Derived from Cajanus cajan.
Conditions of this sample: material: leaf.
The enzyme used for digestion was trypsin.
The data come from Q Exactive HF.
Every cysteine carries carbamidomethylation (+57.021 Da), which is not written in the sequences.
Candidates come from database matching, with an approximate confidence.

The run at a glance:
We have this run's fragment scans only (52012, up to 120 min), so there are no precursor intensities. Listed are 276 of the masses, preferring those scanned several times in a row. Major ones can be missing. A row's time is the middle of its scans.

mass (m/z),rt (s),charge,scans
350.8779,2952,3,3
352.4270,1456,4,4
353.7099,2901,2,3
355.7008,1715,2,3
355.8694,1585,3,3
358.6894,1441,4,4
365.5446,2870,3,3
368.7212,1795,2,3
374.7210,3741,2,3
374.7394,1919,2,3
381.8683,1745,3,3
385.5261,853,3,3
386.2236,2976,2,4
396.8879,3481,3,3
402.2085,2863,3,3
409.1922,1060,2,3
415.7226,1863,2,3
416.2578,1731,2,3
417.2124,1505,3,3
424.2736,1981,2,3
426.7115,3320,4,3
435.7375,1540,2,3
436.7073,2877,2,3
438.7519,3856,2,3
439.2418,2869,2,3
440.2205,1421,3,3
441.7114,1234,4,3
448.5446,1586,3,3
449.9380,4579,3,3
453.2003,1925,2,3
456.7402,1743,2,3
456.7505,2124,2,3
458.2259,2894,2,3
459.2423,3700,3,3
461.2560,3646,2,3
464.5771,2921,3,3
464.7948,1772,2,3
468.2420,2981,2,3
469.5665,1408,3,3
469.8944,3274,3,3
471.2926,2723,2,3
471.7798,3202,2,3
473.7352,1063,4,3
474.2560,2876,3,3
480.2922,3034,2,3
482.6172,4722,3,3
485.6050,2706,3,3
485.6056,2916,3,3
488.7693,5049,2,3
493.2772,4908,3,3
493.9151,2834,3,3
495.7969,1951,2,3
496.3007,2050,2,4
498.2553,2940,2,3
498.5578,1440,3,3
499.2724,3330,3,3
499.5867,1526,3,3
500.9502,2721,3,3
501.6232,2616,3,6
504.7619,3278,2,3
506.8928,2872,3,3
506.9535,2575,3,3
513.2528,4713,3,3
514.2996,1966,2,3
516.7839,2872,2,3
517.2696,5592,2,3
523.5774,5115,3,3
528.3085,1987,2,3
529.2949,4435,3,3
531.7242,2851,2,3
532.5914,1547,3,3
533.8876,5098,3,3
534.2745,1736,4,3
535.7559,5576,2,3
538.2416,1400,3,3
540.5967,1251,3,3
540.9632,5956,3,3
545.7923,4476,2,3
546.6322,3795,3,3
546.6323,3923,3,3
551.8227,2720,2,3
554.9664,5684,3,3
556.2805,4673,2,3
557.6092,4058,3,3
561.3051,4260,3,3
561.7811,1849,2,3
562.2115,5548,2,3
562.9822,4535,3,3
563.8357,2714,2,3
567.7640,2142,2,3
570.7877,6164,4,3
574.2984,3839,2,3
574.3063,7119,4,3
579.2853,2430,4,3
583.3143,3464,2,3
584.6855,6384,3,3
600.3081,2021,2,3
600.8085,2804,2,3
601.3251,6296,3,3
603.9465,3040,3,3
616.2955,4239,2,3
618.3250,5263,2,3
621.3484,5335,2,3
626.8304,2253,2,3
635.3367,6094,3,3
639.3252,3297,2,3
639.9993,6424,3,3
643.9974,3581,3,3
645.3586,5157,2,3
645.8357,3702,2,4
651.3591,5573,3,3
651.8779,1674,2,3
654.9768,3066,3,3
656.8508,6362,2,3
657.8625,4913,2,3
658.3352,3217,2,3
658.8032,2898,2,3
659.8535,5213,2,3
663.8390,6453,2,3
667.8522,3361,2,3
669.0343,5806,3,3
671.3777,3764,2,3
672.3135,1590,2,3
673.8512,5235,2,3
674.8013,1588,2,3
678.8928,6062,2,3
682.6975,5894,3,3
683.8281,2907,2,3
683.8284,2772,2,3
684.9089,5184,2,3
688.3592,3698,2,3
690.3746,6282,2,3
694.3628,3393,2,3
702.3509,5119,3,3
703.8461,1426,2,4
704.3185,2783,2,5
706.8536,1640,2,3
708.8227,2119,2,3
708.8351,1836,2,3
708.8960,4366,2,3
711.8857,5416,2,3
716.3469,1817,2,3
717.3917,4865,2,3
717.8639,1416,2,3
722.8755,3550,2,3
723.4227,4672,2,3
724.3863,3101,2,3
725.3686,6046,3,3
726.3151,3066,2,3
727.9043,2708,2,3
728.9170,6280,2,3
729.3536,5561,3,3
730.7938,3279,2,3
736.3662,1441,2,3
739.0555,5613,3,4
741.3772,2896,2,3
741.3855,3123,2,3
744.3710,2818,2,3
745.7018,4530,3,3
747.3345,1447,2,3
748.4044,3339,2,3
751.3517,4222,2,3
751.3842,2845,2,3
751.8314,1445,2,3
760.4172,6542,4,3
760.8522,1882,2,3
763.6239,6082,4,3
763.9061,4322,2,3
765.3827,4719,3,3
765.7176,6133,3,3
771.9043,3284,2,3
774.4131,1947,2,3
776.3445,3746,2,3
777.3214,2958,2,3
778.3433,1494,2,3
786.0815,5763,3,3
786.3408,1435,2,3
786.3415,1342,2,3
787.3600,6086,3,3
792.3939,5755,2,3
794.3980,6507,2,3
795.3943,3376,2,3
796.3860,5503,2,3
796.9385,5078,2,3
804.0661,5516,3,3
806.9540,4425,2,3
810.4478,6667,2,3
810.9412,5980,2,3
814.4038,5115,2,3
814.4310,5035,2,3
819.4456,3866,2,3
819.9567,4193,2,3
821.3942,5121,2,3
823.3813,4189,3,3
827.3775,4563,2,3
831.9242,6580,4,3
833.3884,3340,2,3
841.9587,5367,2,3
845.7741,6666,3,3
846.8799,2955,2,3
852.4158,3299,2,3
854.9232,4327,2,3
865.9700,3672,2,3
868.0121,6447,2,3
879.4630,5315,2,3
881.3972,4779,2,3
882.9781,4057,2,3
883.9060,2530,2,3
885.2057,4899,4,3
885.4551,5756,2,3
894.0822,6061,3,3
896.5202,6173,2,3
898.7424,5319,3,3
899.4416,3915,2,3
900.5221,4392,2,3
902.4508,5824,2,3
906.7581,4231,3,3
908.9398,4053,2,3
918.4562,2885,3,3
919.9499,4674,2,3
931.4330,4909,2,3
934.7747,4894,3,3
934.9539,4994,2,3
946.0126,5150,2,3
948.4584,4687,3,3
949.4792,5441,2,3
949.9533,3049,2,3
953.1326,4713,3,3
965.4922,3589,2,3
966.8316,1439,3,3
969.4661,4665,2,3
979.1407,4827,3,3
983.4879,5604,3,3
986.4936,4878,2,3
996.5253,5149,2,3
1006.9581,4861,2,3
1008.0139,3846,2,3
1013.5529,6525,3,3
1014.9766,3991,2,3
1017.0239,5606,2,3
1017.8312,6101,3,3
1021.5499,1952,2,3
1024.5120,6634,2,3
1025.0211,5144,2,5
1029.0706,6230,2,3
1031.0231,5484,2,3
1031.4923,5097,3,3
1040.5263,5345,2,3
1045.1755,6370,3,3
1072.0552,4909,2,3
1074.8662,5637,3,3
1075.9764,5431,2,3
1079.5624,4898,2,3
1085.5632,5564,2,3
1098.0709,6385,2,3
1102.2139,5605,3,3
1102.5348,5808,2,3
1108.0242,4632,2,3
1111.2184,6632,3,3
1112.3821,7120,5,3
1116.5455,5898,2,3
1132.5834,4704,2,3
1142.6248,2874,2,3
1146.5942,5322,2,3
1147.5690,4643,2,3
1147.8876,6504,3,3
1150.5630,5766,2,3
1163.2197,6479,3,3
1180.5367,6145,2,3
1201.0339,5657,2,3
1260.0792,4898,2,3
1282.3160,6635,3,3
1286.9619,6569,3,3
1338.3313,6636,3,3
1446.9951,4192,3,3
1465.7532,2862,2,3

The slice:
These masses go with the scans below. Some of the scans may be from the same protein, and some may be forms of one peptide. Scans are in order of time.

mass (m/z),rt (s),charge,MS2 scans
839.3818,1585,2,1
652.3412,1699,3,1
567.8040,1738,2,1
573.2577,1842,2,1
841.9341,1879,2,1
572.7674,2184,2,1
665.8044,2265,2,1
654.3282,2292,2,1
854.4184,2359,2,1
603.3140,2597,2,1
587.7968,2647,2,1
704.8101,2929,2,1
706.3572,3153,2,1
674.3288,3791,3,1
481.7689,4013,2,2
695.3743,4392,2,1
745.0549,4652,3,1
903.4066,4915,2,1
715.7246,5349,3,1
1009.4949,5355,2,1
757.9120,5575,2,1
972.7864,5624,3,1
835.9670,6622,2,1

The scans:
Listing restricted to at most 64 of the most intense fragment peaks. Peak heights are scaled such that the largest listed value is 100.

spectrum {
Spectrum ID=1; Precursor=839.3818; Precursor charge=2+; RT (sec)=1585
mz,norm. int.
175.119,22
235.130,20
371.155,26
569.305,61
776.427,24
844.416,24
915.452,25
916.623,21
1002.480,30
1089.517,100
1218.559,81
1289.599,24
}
Annotation:
175.12 → y1 +R
569.31 → y5
844.42 → y8 +STS
915.45 → y9 +A
1002.48 → y10 +S
1089.52 → y11 +S
1218.56 → y12 +E
1289.60 → y13 +A
371.16 → b4-H2O
Candidate peptides:
1) ESTAAESSASTSPPAER | 0.99
Protein: Heat shock protein 90 (KK1_030235, A0A151S032)

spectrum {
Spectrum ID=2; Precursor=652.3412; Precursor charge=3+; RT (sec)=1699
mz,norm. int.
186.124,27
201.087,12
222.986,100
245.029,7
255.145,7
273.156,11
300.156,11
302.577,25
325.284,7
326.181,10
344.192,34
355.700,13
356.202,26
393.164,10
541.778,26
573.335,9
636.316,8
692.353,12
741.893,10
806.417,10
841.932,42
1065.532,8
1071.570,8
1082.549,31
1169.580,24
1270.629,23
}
Annotation:
1082.55 → y9
541.78 → y9 2+
1169.58 → y10 +S
1270.63 → y11 +T
741.89 → y13 2+ +VL
806.42 → y14 2+ +E
841.93 → y15 2+ +A
273.16 → b3 +SGK
344.19 → b4 +A
1065.53 → y9-NH3
255.15 → b3-H2O
326.18 → b4-H2O
186.12 → int(GK)
201.09 → int(AE)
300.16 → int(AEV)
Candidate peptides:
1) SGKAEVLTSPHRPYGNNK | 0.90
Protein: protein-serine/threonine phosphatase (KK1_023400, A0A151T1R6)

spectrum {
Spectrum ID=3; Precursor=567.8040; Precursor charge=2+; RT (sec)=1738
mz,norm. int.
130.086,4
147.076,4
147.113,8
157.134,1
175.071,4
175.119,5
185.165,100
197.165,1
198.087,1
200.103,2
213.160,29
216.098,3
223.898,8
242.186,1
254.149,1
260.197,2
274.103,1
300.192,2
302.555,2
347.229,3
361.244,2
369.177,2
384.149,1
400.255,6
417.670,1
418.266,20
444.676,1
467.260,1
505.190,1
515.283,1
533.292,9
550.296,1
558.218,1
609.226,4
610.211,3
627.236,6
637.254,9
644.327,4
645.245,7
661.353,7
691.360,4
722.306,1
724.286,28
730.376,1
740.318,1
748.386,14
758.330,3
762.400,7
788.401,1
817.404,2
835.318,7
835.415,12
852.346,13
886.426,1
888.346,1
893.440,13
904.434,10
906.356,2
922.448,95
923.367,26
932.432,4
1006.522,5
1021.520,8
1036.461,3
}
Annotation:
147.11 → y1 +K
260.20 → y2 +I
361.24 → y3 +T
418.27 → y4 +G
533.29 → y5 +D
661.35 → y6 +Q
748.39 → y7 +S
835.42 → y8 +S
922.45 → y9 +S
1021.52 → y10 +V
213.16 → b2 +LV
300.19 → b3 +S
130.09 → y1-NH3
242.19 → y2-H2O
400.26 → y4-H2O
515.28 → y5-H2O
644.33 → y6-NH3
730.38 → y7-H2O
817.40 → y8-H2O
904.43 → y9-H2O
185.17 → a2
147.08 → int(SS-CO)
175.07 → int(SS)
198.09 → int(SQ-H2O)
216.10 → int(SQ)
274.10 → int(DGT)
Candidate peptides:
1) LVSSSQDGTIK | 0.99
Protein: Enhancer of mRNA-decapping protein 4 (KK1_020480, A0A151UAA8)
Probably co-isolated: VLAQSGCNMR, 2+, precursor 568.27. Ions: y1 175.12, y5 637.25, y6 724.29, y7 852.35, y9 1036.46

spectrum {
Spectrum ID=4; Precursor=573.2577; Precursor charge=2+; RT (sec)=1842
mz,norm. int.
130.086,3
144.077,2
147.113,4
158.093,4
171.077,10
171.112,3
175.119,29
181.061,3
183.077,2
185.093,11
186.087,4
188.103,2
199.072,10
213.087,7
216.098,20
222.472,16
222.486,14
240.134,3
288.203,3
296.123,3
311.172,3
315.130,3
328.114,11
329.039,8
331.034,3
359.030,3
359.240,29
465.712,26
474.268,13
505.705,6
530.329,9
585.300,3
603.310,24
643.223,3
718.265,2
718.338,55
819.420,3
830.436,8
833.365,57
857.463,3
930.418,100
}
Annotation:
175.12 → y1 +R
288.20 → y2 +L
359.24 → y3 +A
474.27 → y4 +D
603.31 → y5 +E
718.34 → y6 +D
833.37 → y7 +D
930.42 → y8 +P
465.71 → y8 2+
216.10 → b2 +TN
158.09 → y1-NH3
585.30 → y5-H2O
199.07 → b2-NH3
296.12 → b3-NH3
188.10 → a2
185.09 → int(PD-CO)
213.09 → int(PD)
328.11 → int(PDD)
643.22 → int(PDDEDA)
Candidate peptides:
1) TNPDDEDALR | 0.99
Protein: Heat shock protein 90 (KK1_030235, A0A151S032)

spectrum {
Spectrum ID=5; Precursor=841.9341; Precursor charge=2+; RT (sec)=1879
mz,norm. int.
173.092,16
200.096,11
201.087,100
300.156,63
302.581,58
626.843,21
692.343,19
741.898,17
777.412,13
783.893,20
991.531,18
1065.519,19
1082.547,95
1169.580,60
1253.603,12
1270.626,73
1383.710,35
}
Relative to scan 2, this peptide measures about 272.15 Da lighter. Recurring here: scan 2's y9, y10, y11 and y13 2+.
Annotation:
1082.55 → y9
1169.58 → y10 +S
1270.63 → y11 +T
1383.71 → y12 +L
741.90 → y13 2+ +V
201.09 → b2 +AE
300.16 → b3 +V
991.53 → b9
1065.52 → y9-NH3
1253.60 → y11-NH3
173.09 → a2
Candidate peptides:
1) AEVLTSPHRPYGNNK | 0.90
Protein: protein-serine/threonine phosphatase (KK1_023400, A0A151T1R6)

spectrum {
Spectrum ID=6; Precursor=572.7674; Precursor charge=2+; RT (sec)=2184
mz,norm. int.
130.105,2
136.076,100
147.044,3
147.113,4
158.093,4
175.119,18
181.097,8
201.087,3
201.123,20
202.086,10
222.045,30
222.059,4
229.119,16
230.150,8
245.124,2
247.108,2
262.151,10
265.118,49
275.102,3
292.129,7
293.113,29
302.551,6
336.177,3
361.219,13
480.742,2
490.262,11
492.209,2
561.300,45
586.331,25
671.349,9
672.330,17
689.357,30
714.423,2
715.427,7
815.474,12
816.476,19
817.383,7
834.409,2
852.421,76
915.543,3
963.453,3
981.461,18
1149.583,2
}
Annotation:
175.12 → y1 +R
262.15 → y2 +S
361.22 → y3 +V
490.26 → y4 +E
561.30 → y5 +A
689.36 → y6 +Q
852.42 → y7 +Y
981.46 → y8 +E
293.11 → b2 +YE
158.09 → y1-NH3
245.12 → y2-NH3
671.35 → y6-H2O
672.33 → y6-NH3
336.18 → y6-H2O 2+
834.41 → y7-H2O
963.45 → y8-H2O
275.10 → b2-H2O
265.12 → a2
201.09 → int(AE)
201.12 → int(EV-CO)
229.12 → int(EV)
292.13 → int(YQ)
492.21 → int(EYQA)
136.08 → Imm-Y
Candidate peptides:
1) YEYQAEVSR | 0.99
Protein: Heat shock protein 90 (KK1_030235, A0A151S032)

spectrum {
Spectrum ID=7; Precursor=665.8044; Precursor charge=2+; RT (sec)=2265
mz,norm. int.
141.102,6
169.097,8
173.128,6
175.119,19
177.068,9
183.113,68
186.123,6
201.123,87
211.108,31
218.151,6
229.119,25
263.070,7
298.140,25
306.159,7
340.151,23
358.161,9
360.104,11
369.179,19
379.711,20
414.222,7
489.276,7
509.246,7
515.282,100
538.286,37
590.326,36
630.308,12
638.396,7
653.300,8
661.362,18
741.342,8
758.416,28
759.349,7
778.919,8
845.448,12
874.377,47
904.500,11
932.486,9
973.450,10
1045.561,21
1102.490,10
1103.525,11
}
Annotation:
218.15 → y2 +AK
515.28 → y5 +PAE
630.31 → y6 +D
759.35 → y7 +E
874.38 → y8 +D
973.45 → y9 +V
1102.49 → y10 +E
229.12 → b2 +EV
358.16 → b3 +E
741.34 → y7-H2O
211.11 → b2-H2O
340.15 → b3-H2O
201.12 → a2
141.10 → int(PA-CO)
169.10 → int(PA)
298.14 → int(PAE)
360.10 → int(DED)
369.18 → int(PAEA)
Candidate peptides:
1) EVEVDEDPAEAK | 0.99
Protein: Heat shock protein 90 (KK1_030235, A0A151S032)

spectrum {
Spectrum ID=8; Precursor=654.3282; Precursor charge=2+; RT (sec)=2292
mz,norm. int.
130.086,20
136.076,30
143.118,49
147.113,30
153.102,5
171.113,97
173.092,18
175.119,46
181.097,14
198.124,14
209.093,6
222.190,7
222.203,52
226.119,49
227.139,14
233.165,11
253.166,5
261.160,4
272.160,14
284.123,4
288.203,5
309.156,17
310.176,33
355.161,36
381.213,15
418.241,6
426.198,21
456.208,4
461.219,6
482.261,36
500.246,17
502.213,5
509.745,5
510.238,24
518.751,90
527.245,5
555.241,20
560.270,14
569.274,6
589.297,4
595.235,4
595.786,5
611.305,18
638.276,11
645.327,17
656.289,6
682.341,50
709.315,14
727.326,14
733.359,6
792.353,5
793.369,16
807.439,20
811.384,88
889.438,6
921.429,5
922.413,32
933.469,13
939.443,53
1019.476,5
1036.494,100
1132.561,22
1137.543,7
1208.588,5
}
Annotation: nothing assigned
Candidate peptides: unknown

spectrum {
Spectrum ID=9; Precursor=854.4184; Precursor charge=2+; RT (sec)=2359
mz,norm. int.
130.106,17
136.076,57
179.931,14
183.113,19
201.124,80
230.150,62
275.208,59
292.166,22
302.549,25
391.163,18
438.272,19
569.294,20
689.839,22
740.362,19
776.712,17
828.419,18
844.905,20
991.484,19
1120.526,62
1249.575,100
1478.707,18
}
Annotation:
275.21 → y2 +KK
438.27 → y3 +Y
828.42 → y6 +NEF
991.48 → y7 +Y
1120.53 → y8 +E
1249.58 → y9 +E
1478.71 → y11 +TK
569.29 → b5-H2O
201.12 → a2
844.91 → p-H2O 2+
230.15 → int(TK)
292.17 → int(YK)
136.08 → Imm-Y
Candidate peptides:
1) EVTKEEYNEFYKK picked at isotope +1 | 0.99
Protein: Heat shock protein 90 (KK1_030235, A0A151S032)

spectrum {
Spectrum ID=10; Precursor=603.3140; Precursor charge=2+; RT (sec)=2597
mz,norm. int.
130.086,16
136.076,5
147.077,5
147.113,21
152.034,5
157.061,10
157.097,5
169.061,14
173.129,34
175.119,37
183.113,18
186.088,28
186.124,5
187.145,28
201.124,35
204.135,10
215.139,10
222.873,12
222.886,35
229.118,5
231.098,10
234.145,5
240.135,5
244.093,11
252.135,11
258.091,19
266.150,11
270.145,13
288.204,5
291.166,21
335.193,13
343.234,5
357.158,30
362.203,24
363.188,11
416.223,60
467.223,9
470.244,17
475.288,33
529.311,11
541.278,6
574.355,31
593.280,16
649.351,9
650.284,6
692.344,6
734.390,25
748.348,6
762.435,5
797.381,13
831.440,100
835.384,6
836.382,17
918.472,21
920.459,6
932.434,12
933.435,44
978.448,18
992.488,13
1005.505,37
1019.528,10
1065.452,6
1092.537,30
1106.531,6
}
Annotation:
147.11 → y1 +K
204.14 → y2 +G
291.17 → y3 +S
362.20 → y4 +A
475.29 → y5 +L
574.36 → y6 +V
734.39 → y7 +C
831.44 → y8 +P
416.22 → y8 2+
918.47 → y9 +S
1005.51 → y10 +S
1092.54 → y11 +S
201.12 → b2 +LS
130.09 → y1-NH3
186.12 → y2-H2O
183.11 → b2-H2O
270.15 → b3-H2O
173.13 → a2
258.09 → int(PC)
357.16 → int(PCV)
470.24 → int(PCVL)
541.28 → int(PCVLA)
Candidate peptides:
1) LSSSPCVLASGK | 0.99
Protein: Heat shock protein 90 (KK1_030235, A0A151S032)

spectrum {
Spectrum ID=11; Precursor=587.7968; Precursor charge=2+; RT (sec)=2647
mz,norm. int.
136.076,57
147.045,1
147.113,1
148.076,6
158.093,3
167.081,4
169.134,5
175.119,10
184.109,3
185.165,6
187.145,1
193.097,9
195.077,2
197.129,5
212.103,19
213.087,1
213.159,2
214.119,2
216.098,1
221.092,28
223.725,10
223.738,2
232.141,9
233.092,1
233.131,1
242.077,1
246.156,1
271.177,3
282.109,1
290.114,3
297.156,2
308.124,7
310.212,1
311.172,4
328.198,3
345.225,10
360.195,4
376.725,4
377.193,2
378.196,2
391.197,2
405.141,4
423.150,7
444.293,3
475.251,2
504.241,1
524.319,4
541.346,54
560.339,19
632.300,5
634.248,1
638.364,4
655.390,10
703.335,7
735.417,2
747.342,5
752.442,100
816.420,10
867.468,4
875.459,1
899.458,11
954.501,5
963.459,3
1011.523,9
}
Annotation:
175.12 → y1 +R
232.14 → y2 +G
345.23 → y3 +L
444.29 → y4 +V
541.35 → y5 +P
271.18 → y5 2+
655.39 → y6 +N
328.20 → y6 2+
752.44 → y7 +P
376.73 → y7 2+
867.47 → y8 +D
954.50 → y9 +S
1011.52 → y10 +G
221.09 → b2 +YG
308.12 → b3 +S
423.15 → b4 +D
634.25 → b6 +PN
158.09 → y1-NH3
524.32 → y5-NH3
638.36 → y6-NH3
735.42 → y7-NH3
290.11 → b3-H2O
405.14 → b4-H2O
193.10 → a2
169.13 → int(PV-CO)
184.11 → int(PN-CO)
185.17 → int(VL-CO)
197.13 → int(PV)
212.10 → int(PN)
213.09 → int(DP)
213.16 → int(VL)
310.21 → int(PVL)
311.17 → int(NPV)
136.08 → Imm-Y
Candidate peptides:
1) YGSDPNPVLGR | 0.99
Protein: Enhancer of mRNA-decapping protein 4 (KK1_020480, A0A151UAA8)

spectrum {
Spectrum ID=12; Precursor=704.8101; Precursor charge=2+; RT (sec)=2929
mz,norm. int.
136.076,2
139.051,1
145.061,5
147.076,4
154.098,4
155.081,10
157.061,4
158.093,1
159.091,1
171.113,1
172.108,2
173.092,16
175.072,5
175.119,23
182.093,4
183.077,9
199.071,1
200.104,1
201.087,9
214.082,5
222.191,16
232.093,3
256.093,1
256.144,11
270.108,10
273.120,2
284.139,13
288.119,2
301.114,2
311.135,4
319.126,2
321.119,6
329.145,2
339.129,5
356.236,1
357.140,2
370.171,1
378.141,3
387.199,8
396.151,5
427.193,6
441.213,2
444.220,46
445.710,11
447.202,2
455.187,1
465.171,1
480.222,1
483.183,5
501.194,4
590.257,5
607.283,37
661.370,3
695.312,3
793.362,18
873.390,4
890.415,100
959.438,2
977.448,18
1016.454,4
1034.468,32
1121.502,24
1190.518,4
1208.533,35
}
Annotation: nothing assigned
Candidate peptides: no confident match

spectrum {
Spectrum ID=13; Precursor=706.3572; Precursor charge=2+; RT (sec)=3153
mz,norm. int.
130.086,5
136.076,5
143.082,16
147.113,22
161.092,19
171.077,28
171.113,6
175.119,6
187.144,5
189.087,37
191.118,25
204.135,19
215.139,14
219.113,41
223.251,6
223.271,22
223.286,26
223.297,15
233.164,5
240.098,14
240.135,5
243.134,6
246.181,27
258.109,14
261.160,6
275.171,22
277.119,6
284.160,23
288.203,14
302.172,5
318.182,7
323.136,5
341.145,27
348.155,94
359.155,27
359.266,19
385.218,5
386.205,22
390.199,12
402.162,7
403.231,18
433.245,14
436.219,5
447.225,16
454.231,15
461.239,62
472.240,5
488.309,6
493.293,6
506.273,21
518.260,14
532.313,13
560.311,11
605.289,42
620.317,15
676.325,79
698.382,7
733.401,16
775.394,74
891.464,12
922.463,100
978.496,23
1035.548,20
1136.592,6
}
Annotation:
147.11 → y1 +K
204.14 → y2 +G
275.17 → y3 +A
403.23 → y4 +Q
518.26 → y5 +D
605.29 → y6 +S
676.33 → y7 +A
775.39 → y8 +V
922.46 → y9 +F
1035.55 → y10 +L
1136.59 → y11 +T
189.09 → b2 +ST
130.09 → y1-NH3
385.22 → y4-H2O
386.21 → y4-NH3
171.08 → b2-H2O
258.11 → b3-H2O
359.16 → b4-H2O
472.24 → b5-H2O
161.09 → a2
171.11 → int(VA)
187.14 → int(TL-CO)
215.14 → int(TL)
233.16 → int(LF-CO)
261.16 → int(LF)
284.16 → int(STL-H2O)
302.17 → int(STL)
318.18 → int(FVA)
402.16 → int(ASDQ)
Candidate peptides:
1) STSTLFVASDQAGK | 0.99
Protein: Stem-specific protein TSJT1 (KK1_005447, A0A151U0S3)

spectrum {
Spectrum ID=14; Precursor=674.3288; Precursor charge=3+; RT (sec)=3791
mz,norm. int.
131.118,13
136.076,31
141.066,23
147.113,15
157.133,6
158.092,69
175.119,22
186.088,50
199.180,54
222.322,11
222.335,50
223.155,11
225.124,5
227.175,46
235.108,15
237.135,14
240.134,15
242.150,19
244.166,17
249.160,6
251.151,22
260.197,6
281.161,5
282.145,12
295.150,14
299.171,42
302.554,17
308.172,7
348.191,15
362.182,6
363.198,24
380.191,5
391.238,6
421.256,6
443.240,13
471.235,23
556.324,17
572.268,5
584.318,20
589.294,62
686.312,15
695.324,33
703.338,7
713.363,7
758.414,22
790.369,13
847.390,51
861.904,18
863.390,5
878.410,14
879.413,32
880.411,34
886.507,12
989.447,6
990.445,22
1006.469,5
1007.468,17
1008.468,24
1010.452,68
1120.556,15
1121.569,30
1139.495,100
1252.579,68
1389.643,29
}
Annotation:
175.12 → y1 +R
363.20 → y3 +ST
589.29 → y5 +PE
295.15 → y5 2+
703.34 → y6 +N
790.37 → y7 +S
847.39 → y8 +G
1010.45 → y9 +Y
1139.50 → y10 +E
1252.58 → y11 +L
1389.64 → y12 +H
695.32 → y12 2+
861.90 → y15 2+ +YAV
186.09 → b2 +NA
299.17 → b3 +I
572.27 → y5-NH3
686.31 → y6-NH3
281.16 → b3-H2O
282.15 → b3-NH3
158.09 → a2
223.16 → int(HL-CO)
235.11 → int(YA)
237.14 → int(VH)
251.15 → int(HL)
308.17 → int(AVH)
348.19 → int(AIY)
362.18 → int(HLE-H2O)
380.19 → int(HLE)
421.26 → int(AVHL)
471.24 → int(YAVH)
136.08 → Imm-Y
Candidate peptides:
1) NAIYAVHLEYGSNPESTR | 0.99
Protein: Enhancer of mRNA-decapping protein 4 (KK1_020480, A0A151UAA8)

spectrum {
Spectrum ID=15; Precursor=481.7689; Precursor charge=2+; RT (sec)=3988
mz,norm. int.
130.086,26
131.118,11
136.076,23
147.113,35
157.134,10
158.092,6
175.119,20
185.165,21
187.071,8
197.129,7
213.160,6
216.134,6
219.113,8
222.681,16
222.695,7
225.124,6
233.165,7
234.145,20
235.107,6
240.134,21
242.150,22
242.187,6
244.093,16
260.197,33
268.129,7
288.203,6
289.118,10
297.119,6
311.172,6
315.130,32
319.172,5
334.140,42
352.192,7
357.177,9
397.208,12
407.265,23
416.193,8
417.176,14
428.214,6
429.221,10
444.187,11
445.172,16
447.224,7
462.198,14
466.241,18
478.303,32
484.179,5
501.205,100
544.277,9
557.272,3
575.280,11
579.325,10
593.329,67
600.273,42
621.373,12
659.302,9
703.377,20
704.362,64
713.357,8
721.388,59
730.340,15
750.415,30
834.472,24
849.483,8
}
Annotation:
147.11 → y1 +K
260.20 → y2 +L
407.27 → y3 +F
478.30 → y4 +A
593.33 → y5 +D
721.39 → y6 +Q
834.47 → y7 +L
242.15 → b3 +GAL
130.09 → y1-NH3
242.19 → y2-H2O
703.38 → y6-H2O
704.36 → y6-NH3
315.13 → int(QDA)
334.14 → int(DAF)
357.18 → int(LQD)
428.21 → int(ALQD)
447.22 → int(DAFL)
462.20 → int(QDAF)
Candidate peptides:
1) GALQDAFLK | 0.99
Protein: protein-serine/threonine phosphatase (KK1_023400, A0A151T1R6)

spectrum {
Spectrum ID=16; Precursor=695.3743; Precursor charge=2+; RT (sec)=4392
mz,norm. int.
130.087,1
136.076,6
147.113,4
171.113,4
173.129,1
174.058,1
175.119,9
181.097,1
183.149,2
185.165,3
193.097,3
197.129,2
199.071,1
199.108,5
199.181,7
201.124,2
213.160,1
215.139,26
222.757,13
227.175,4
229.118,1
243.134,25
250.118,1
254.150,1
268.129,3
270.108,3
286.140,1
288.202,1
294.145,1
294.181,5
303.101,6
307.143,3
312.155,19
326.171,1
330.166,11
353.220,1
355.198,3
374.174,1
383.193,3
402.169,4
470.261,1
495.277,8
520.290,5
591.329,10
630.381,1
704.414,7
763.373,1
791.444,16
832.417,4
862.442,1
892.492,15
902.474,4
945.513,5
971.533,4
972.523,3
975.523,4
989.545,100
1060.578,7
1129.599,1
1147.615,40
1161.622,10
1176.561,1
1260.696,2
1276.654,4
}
Annotation:
175.12 → y1 +R
288.20 → y2 +L
520.29 → y4 +MT
591.33 → y5 +A
704.41 → y6 +L
791.44 → y7 +S
892.49 → y8 +T
989.55 → y9 +P
495.28 → y9 2+
1060.58 → y10 +A
1147.62 → y11 +S
1276.65 → y12 +E
243.13 → b2 +LE
330.17 → b3 +S
971.53 → y9-H2O
972.52 → y9-NH3
1129.60 → y11-H2O
312.16 → b3-H2O
383.19 → b4-H2O
215.14 → a2
171.11 → int(PT-CO)
173.13 → int(SL-CO)
181.10 → int(PT-H2O)
199.11 → int(PT)
201.12 → int(SL)
268.13 → int(PTS-H2O)
286.14 → int(PTS)
470.26 → int(PTSLA)
Candidate peptides:
1) LESAPTSLAMTLR | 0.99
Protein: Enhancer of mRNA-decapping protein 4 (KK1_020480, A0A151UAA8)

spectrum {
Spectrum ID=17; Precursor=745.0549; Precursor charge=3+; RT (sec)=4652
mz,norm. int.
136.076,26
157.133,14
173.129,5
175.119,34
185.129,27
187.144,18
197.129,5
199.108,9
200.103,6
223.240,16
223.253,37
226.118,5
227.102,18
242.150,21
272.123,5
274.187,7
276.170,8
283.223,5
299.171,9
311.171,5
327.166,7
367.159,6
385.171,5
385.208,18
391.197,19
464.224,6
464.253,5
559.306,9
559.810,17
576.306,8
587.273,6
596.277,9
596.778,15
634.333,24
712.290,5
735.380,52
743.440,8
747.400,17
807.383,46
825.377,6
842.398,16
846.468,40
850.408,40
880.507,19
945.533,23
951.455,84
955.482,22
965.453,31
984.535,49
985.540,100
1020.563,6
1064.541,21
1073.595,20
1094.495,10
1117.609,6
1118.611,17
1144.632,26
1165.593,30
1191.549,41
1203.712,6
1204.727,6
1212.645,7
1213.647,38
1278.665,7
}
Annotation:
175.12 → y1 +R
276.17 → y2 +T
464.22 → y4 +GM
634.33 → y6 +GI
735.38 → y7 +T
850.41 → y8 +D
951.46 → y9 +T
1064.54 → y10 +I
1165.59 → y11 +T
1278.67 → y12 +I
242.15 → b2 +IQ
842.40 → b8
955.48 → b9 +I
559.31 → y5-H2O
327.17 → b6-H2O 2+
825.38 → b8-NH3
576.31 → b11-H2O 2+
Candidate peptides:
1) IQADKDNGIITITDTGIGMTR | 0.99
Protein: Heat shock protein 90 (KK1_030235, A0A151S032)

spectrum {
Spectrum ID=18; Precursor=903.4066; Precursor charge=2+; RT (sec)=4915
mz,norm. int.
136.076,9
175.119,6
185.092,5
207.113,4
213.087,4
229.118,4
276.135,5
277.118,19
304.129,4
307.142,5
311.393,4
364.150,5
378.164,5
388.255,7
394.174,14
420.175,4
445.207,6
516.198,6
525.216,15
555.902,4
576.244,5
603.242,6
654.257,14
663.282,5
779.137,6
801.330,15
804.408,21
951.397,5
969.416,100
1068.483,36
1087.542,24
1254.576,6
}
Annotation:
307.14 → y2 +CK
394.17 → y3 +S
525.22 → y4 +M
654.26 → y5 +E
801.33 → y6 +F
969.42 → y8 +PA
1068.48 → y9 +V
1254.58 → y11 +SV
951.40 → y8-H2O
304.13 → b3-H2O
277.12 → int(FE)
364.15 → int(SFE)
378.16 → int(FET)
445.21 → int(PAFE)
576.24 → int(PAFEM)
663.28 → int(PAFEMS)
Candidate peptides:
1) SSFETSVVPAFEMSCK | 0.99
Protein: Enhancer of mRNA-decapping protein 4 (KK1_020480, A0A151UAA8)

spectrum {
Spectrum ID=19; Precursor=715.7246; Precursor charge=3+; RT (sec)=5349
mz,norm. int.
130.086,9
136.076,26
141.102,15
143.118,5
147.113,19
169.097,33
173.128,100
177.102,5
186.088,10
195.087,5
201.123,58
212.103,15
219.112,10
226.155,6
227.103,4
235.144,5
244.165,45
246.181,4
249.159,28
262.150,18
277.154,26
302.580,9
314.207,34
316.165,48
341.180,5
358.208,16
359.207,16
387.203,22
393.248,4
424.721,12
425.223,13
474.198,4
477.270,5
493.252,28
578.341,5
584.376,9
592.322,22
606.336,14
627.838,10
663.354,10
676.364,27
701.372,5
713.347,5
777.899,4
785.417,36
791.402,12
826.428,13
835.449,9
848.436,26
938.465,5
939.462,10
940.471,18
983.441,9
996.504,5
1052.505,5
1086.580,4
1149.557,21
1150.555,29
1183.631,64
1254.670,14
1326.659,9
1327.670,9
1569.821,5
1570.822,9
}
Annotation:
147.11 → y1 +K
244.17 → y2 +P
358.21 → y3 +N
584.38 → y5 +II
1086.58 → y10
1183.63 → y11 +P
592.32 → y11 2+
1254.67 → y12 +A
627.84 → y12 2+
701.37 → y13 2+ +F
1569.82 → y15 +PA
785.42 → y15 2+
201.12 → b2 +SI
314.21 → b3 +L
477.27 → b4 +Y
130.09 → y1-NH3
226.16 → y2-H2O
341.18 → y3-NH3
173.13 → a2
141.10 → int(PA-CO)
169.10 → int(PA)
212.10 → int(NP)
219.11 → int(AF)
249.16 → int(LY-CO)
277.15 → int(LY)
316.17 → int(PAF)
387.20 → int(PAFA)
136.08 → Imm-Y
1570.82 → y15 13C
Candidate peptides:
1) SILYVPAFAPSGKDDIINPK | 0.99
Protein: Heat shock protein 90 (KK1_030235, A0A151S032)

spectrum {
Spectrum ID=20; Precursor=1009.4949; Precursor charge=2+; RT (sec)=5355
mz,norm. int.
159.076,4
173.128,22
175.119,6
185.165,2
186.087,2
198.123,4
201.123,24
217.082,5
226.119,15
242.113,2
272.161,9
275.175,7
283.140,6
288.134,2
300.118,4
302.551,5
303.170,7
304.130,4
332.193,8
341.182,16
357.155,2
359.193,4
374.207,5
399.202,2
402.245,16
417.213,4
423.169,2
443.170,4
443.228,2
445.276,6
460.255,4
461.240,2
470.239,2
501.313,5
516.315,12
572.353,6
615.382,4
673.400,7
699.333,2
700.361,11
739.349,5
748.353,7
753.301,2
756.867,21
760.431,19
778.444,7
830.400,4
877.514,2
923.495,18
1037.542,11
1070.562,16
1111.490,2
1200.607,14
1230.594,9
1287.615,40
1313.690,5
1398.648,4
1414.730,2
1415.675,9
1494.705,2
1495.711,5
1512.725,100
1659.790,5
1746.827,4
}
Annotation:
175.12 → y1 +R
402.25 → y4 +GGL
501.31 → y5 +V
572.35 → y6 +A
673.40 → y7 +T
760.43 → y8 +S
923.50 → y9 +Y
1070.56 → y10 +F
1230.59 → y11 +C
1287.62 → y12 +G
1415.68 → y13 +Q
1512.73 → y14 +P
756.87 → y14 2+
1659.79 → y15 +F
830.40 → y15 2+
1746.83 → y16 +S
201.12 → b2 +SL
272.16 → b3 +A
359.19 → b4 +S
1398.65 → y13-NH3
699.33 → y13-H2O 2+
1494.71 → y14-H2O
1495.71 → y14-NH3
748.35 → y14-NH3 2+
341.18 → b4-H2O
173.13 → a2
159.08 → int(AS)
186.09 → int(QG)
198.12 → int(PQ-CO)
226.12 → int(PQ)
283.14 → int(PQG)
443.17 → int(PQGC)
753.30 → int(PQGCFY)
Candidate peptides:
1) SLASFPQGCFYSTAVGGLR | 0.99
Protein: Stem-specific protein TSJT1 (KK1_005447, A0A151U0S3)

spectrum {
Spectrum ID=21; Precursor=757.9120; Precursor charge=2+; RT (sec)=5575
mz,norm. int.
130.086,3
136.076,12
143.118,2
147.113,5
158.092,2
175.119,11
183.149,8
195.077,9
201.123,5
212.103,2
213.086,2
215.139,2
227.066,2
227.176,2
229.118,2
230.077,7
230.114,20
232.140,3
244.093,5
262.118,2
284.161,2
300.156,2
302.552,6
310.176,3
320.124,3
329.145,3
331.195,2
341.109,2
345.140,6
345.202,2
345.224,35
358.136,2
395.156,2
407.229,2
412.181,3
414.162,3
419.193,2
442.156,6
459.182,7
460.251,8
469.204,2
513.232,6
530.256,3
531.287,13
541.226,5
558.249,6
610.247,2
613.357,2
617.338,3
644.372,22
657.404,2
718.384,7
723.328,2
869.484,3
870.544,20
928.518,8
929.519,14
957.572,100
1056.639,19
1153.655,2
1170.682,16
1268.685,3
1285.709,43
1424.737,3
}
Annotation:
175.12 → y1 +R
232.14 → y2 +G
345.22 → y3 +L
460.25 → y4 +D
531.29 → y5 +A
644.37 → y6 +I
870.54 → y8 +II
957.57 → y9 +S
1056.64 → y10 +V
1170.68 → y11 +N
1285.71 → y12 +D
230.11 → b2 +TQ
345.14 → b3 +D
459.18 → b4 +N
558.25 → b5 +V
158.09 → y1-NH3
1153.66 → y11-NH3
1268.69 → y12-NH3
212.10 → b2-H2O
213.09 → b2-NH3
442.16 → b4-NH3
541.23 → b5-NH3
530.26 → a5
201.12 → int(SI)
227.18 → int(II)
229.12 → int(DL)
230.08 → int(DN)
244.09 → int(QD)
300.16 → int(IAD)
329.15 → int(DNV)
358.14 → int(QDN)
Candidate peptides:
1) TQDNVSIIIADLGR | 0.99
Protein: protein-serine/threonine phosphatase (KK1_023400, A0A151T1R6)

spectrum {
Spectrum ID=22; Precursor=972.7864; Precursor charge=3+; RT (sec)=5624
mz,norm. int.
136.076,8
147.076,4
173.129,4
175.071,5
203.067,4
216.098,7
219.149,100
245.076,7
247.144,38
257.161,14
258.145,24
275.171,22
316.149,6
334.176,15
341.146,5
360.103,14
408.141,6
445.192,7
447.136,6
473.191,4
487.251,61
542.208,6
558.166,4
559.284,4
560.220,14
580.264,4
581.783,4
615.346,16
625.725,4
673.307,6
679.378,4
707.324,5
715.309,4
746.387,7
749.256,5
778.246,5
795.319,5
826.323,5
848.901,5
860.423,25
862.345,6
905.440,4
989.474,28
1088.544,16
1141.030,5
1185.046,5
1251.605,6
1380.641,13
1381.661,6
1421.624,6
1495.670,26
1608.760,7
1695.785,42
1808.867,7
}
Annotation:
275.17 → y2 +QK
487.25 → y4 +PD
615.35 → y5 +K
746.39 → y6 +M
860.42 → y7 +N
989.47 → y8 +E
1088.54 → y9 +V
1251.61 → y10 +Y
1380.64 → y11 +E
1495.67 → y12 +D
1608.76 → y13 +L
1695.79 → y14 +S
1808.87 → y15 +I
1141.03 → y19 2+
247.14 → b2 +FV
334.18 → b3 +S
257.16 → y2-H2O
258.15 → y2-NH3
219.15 → a2
147.08 → int(SS-CO)
175.07 → int(SS)
203.07 → int(SD)
216.10 → int(SQ)
245.08 → int(DE)
316.15 → int(SLD)
341.15 → int(PDQ)
360.10 → int(DED)
408.14 → int(DEY)
445.19 → int(SLDE)
447.14 → int(SDED)
473.19 → int(DEDL)
136.08 → Imm-Y
Candidate peptides:
1) FVSSQSDEDLISLDEYVENMKPDQK | 0.99
Protein: Heat shock protein 90 (KK1_030235, A0A151S032)

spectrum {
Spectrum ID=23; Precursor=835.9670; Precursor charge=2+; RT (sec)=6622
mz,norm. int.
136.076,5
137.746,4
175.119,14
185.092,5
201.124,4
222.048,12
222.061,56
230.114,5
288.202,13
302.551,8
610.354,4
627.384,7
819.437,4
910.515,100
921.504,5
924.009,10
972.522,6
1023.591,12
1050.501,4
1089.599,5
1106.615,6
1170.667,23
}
Annotation:
175.12 → y1 +R
288.20 → y2 +I
627.38 → y5 +PIE
910.52 → y7 +PW
1023.59 → y8 +I
1170.67 → y9 +F
610.35 → y5-NH3
230.11 → int(TQ)
Candidate peptides:
1) VATTQFIPWPIEIR | 0.90
Protein: Acyl-coenzyme A thioesterase 8 (KK1_021335, A0A151UCP7)

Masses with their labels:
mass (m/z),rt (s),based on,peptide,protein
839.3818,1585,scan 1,ESTAAESSASTSPPAER,Heat shock protein 90 (A0A151S032)
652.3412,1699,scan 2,SGKAEVLTSPHRPYGNNK,protein-serine/threonine phosphatase (A0A151T1R6)
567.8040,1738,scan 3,LVSSSQDGTIK,Enhancer of mRNA-decapping protein 4 (A0A151UAA8)
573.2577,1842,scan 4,TNPDDEDALR,Heat shock protein 90 (A0A151S032)
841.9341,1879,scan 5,AEVLTSPHRPYGNNK,protein-serine/threonine phosphatase (A0A151T1R6)
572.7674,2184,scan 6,YEYQAEVSR,Heat shock protein 90 (A0A151S032)
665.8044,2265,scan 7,EVEVDEDPAEAK,Heat shock protein 90 (A0A151S032)
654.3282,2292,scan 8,unlabelled,-
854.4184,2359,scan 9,EVTKEEYNEFYKK picked at isotope +1,Heat shock protein 90 (A0A151S032)
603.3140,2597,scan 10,LSSSPCVLASGK,Heat shock protein 90 (A0A151S032)
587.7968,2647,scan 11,YGSDPNPVLGR,Enhancer of mRNA-decapping protein 4 (A0A151UAA8)
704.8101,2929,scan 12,unlabelled,-
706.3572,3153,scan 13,STSTLFVASDQAGK,Stem-specific protein TSJT1 (A0A151U0S3)
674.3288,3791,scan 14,NAIYAVHLEYGSNPESTR,Enhancer of mRNA-decapping protein 4 (A0A151UAA8)
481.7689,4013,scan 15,GALQDAFLK,protein-serine/threonine phosphatase (A0A151T1R6)
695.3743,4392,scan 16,LESAPTSLAMTLR,Enhancer of mRNA-decapping protein 4 (A0A151UAA8)
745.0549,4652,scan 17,IQADKDNGIITITDTGIGMTR,Heat shock protein 90 (A0A151S032)
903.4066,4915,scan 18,SSFETSVVPAFEMSCK,Enhancer of mRNA-decapping protein 4 (A0A151UAA8)
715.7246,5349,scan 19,SILYVPAFAPSGKDDIINPK,Heat shock protein 90 (A0A151S032)
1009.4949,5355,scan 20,SLASFPQGCFYSTAVGGLR,Stem-specific protein TSJT1 (A0A151U0S3)
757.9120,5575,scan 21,TQDNVSIIIADLGR,protein-serine/threonine phosphatase (A0A151T1R6)
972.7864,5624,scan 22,FVSSQSDEDLISLDEYVENMKPDQK,Heat shock protein 90 (A0A151S032)
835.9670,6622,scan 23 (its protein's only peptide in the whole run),VATTQFIPWPIEIR,Acyl-coenzyme A thioesterase 8 (A0A151UCP7) (rests on one peptide)

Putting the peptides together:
- Scans 1, 4, 6, 7, 9, 10, 17, 19 and 22: 9 peptides of Heat shock protein 90 (KK1_030235, A0A151S032). These scans cover residues 69-94, 146-166, 303-314, 354-366, 390-409, 520-544, 645-656 and 705-714 of its 786 residues.
- Scans 2, 5, 15 and 21: 4 peptides of protein-serine/threonine phosphatase (KK1_023400, A0A151T1R6). These scans cover residues 131-139, 186-203 and 335-348 of its 387 residues.
- Scans 3, 11, 14, 16 and 18: 5 peptides of Enhancer of mRNA-decapping protein 4 (KK1_020480, A0A151UAA8). These scans cover residues 144-154, 324-334, 442-459, 955-970 and 995-1007 of its 1204 residues.
- Scans 13 and 20: 2 peptides of Stem-specific protein TSJT1 (KK1_005447, A0A151U0S3). These scans cover residues 140-153 and 182-200 of its 228 residues.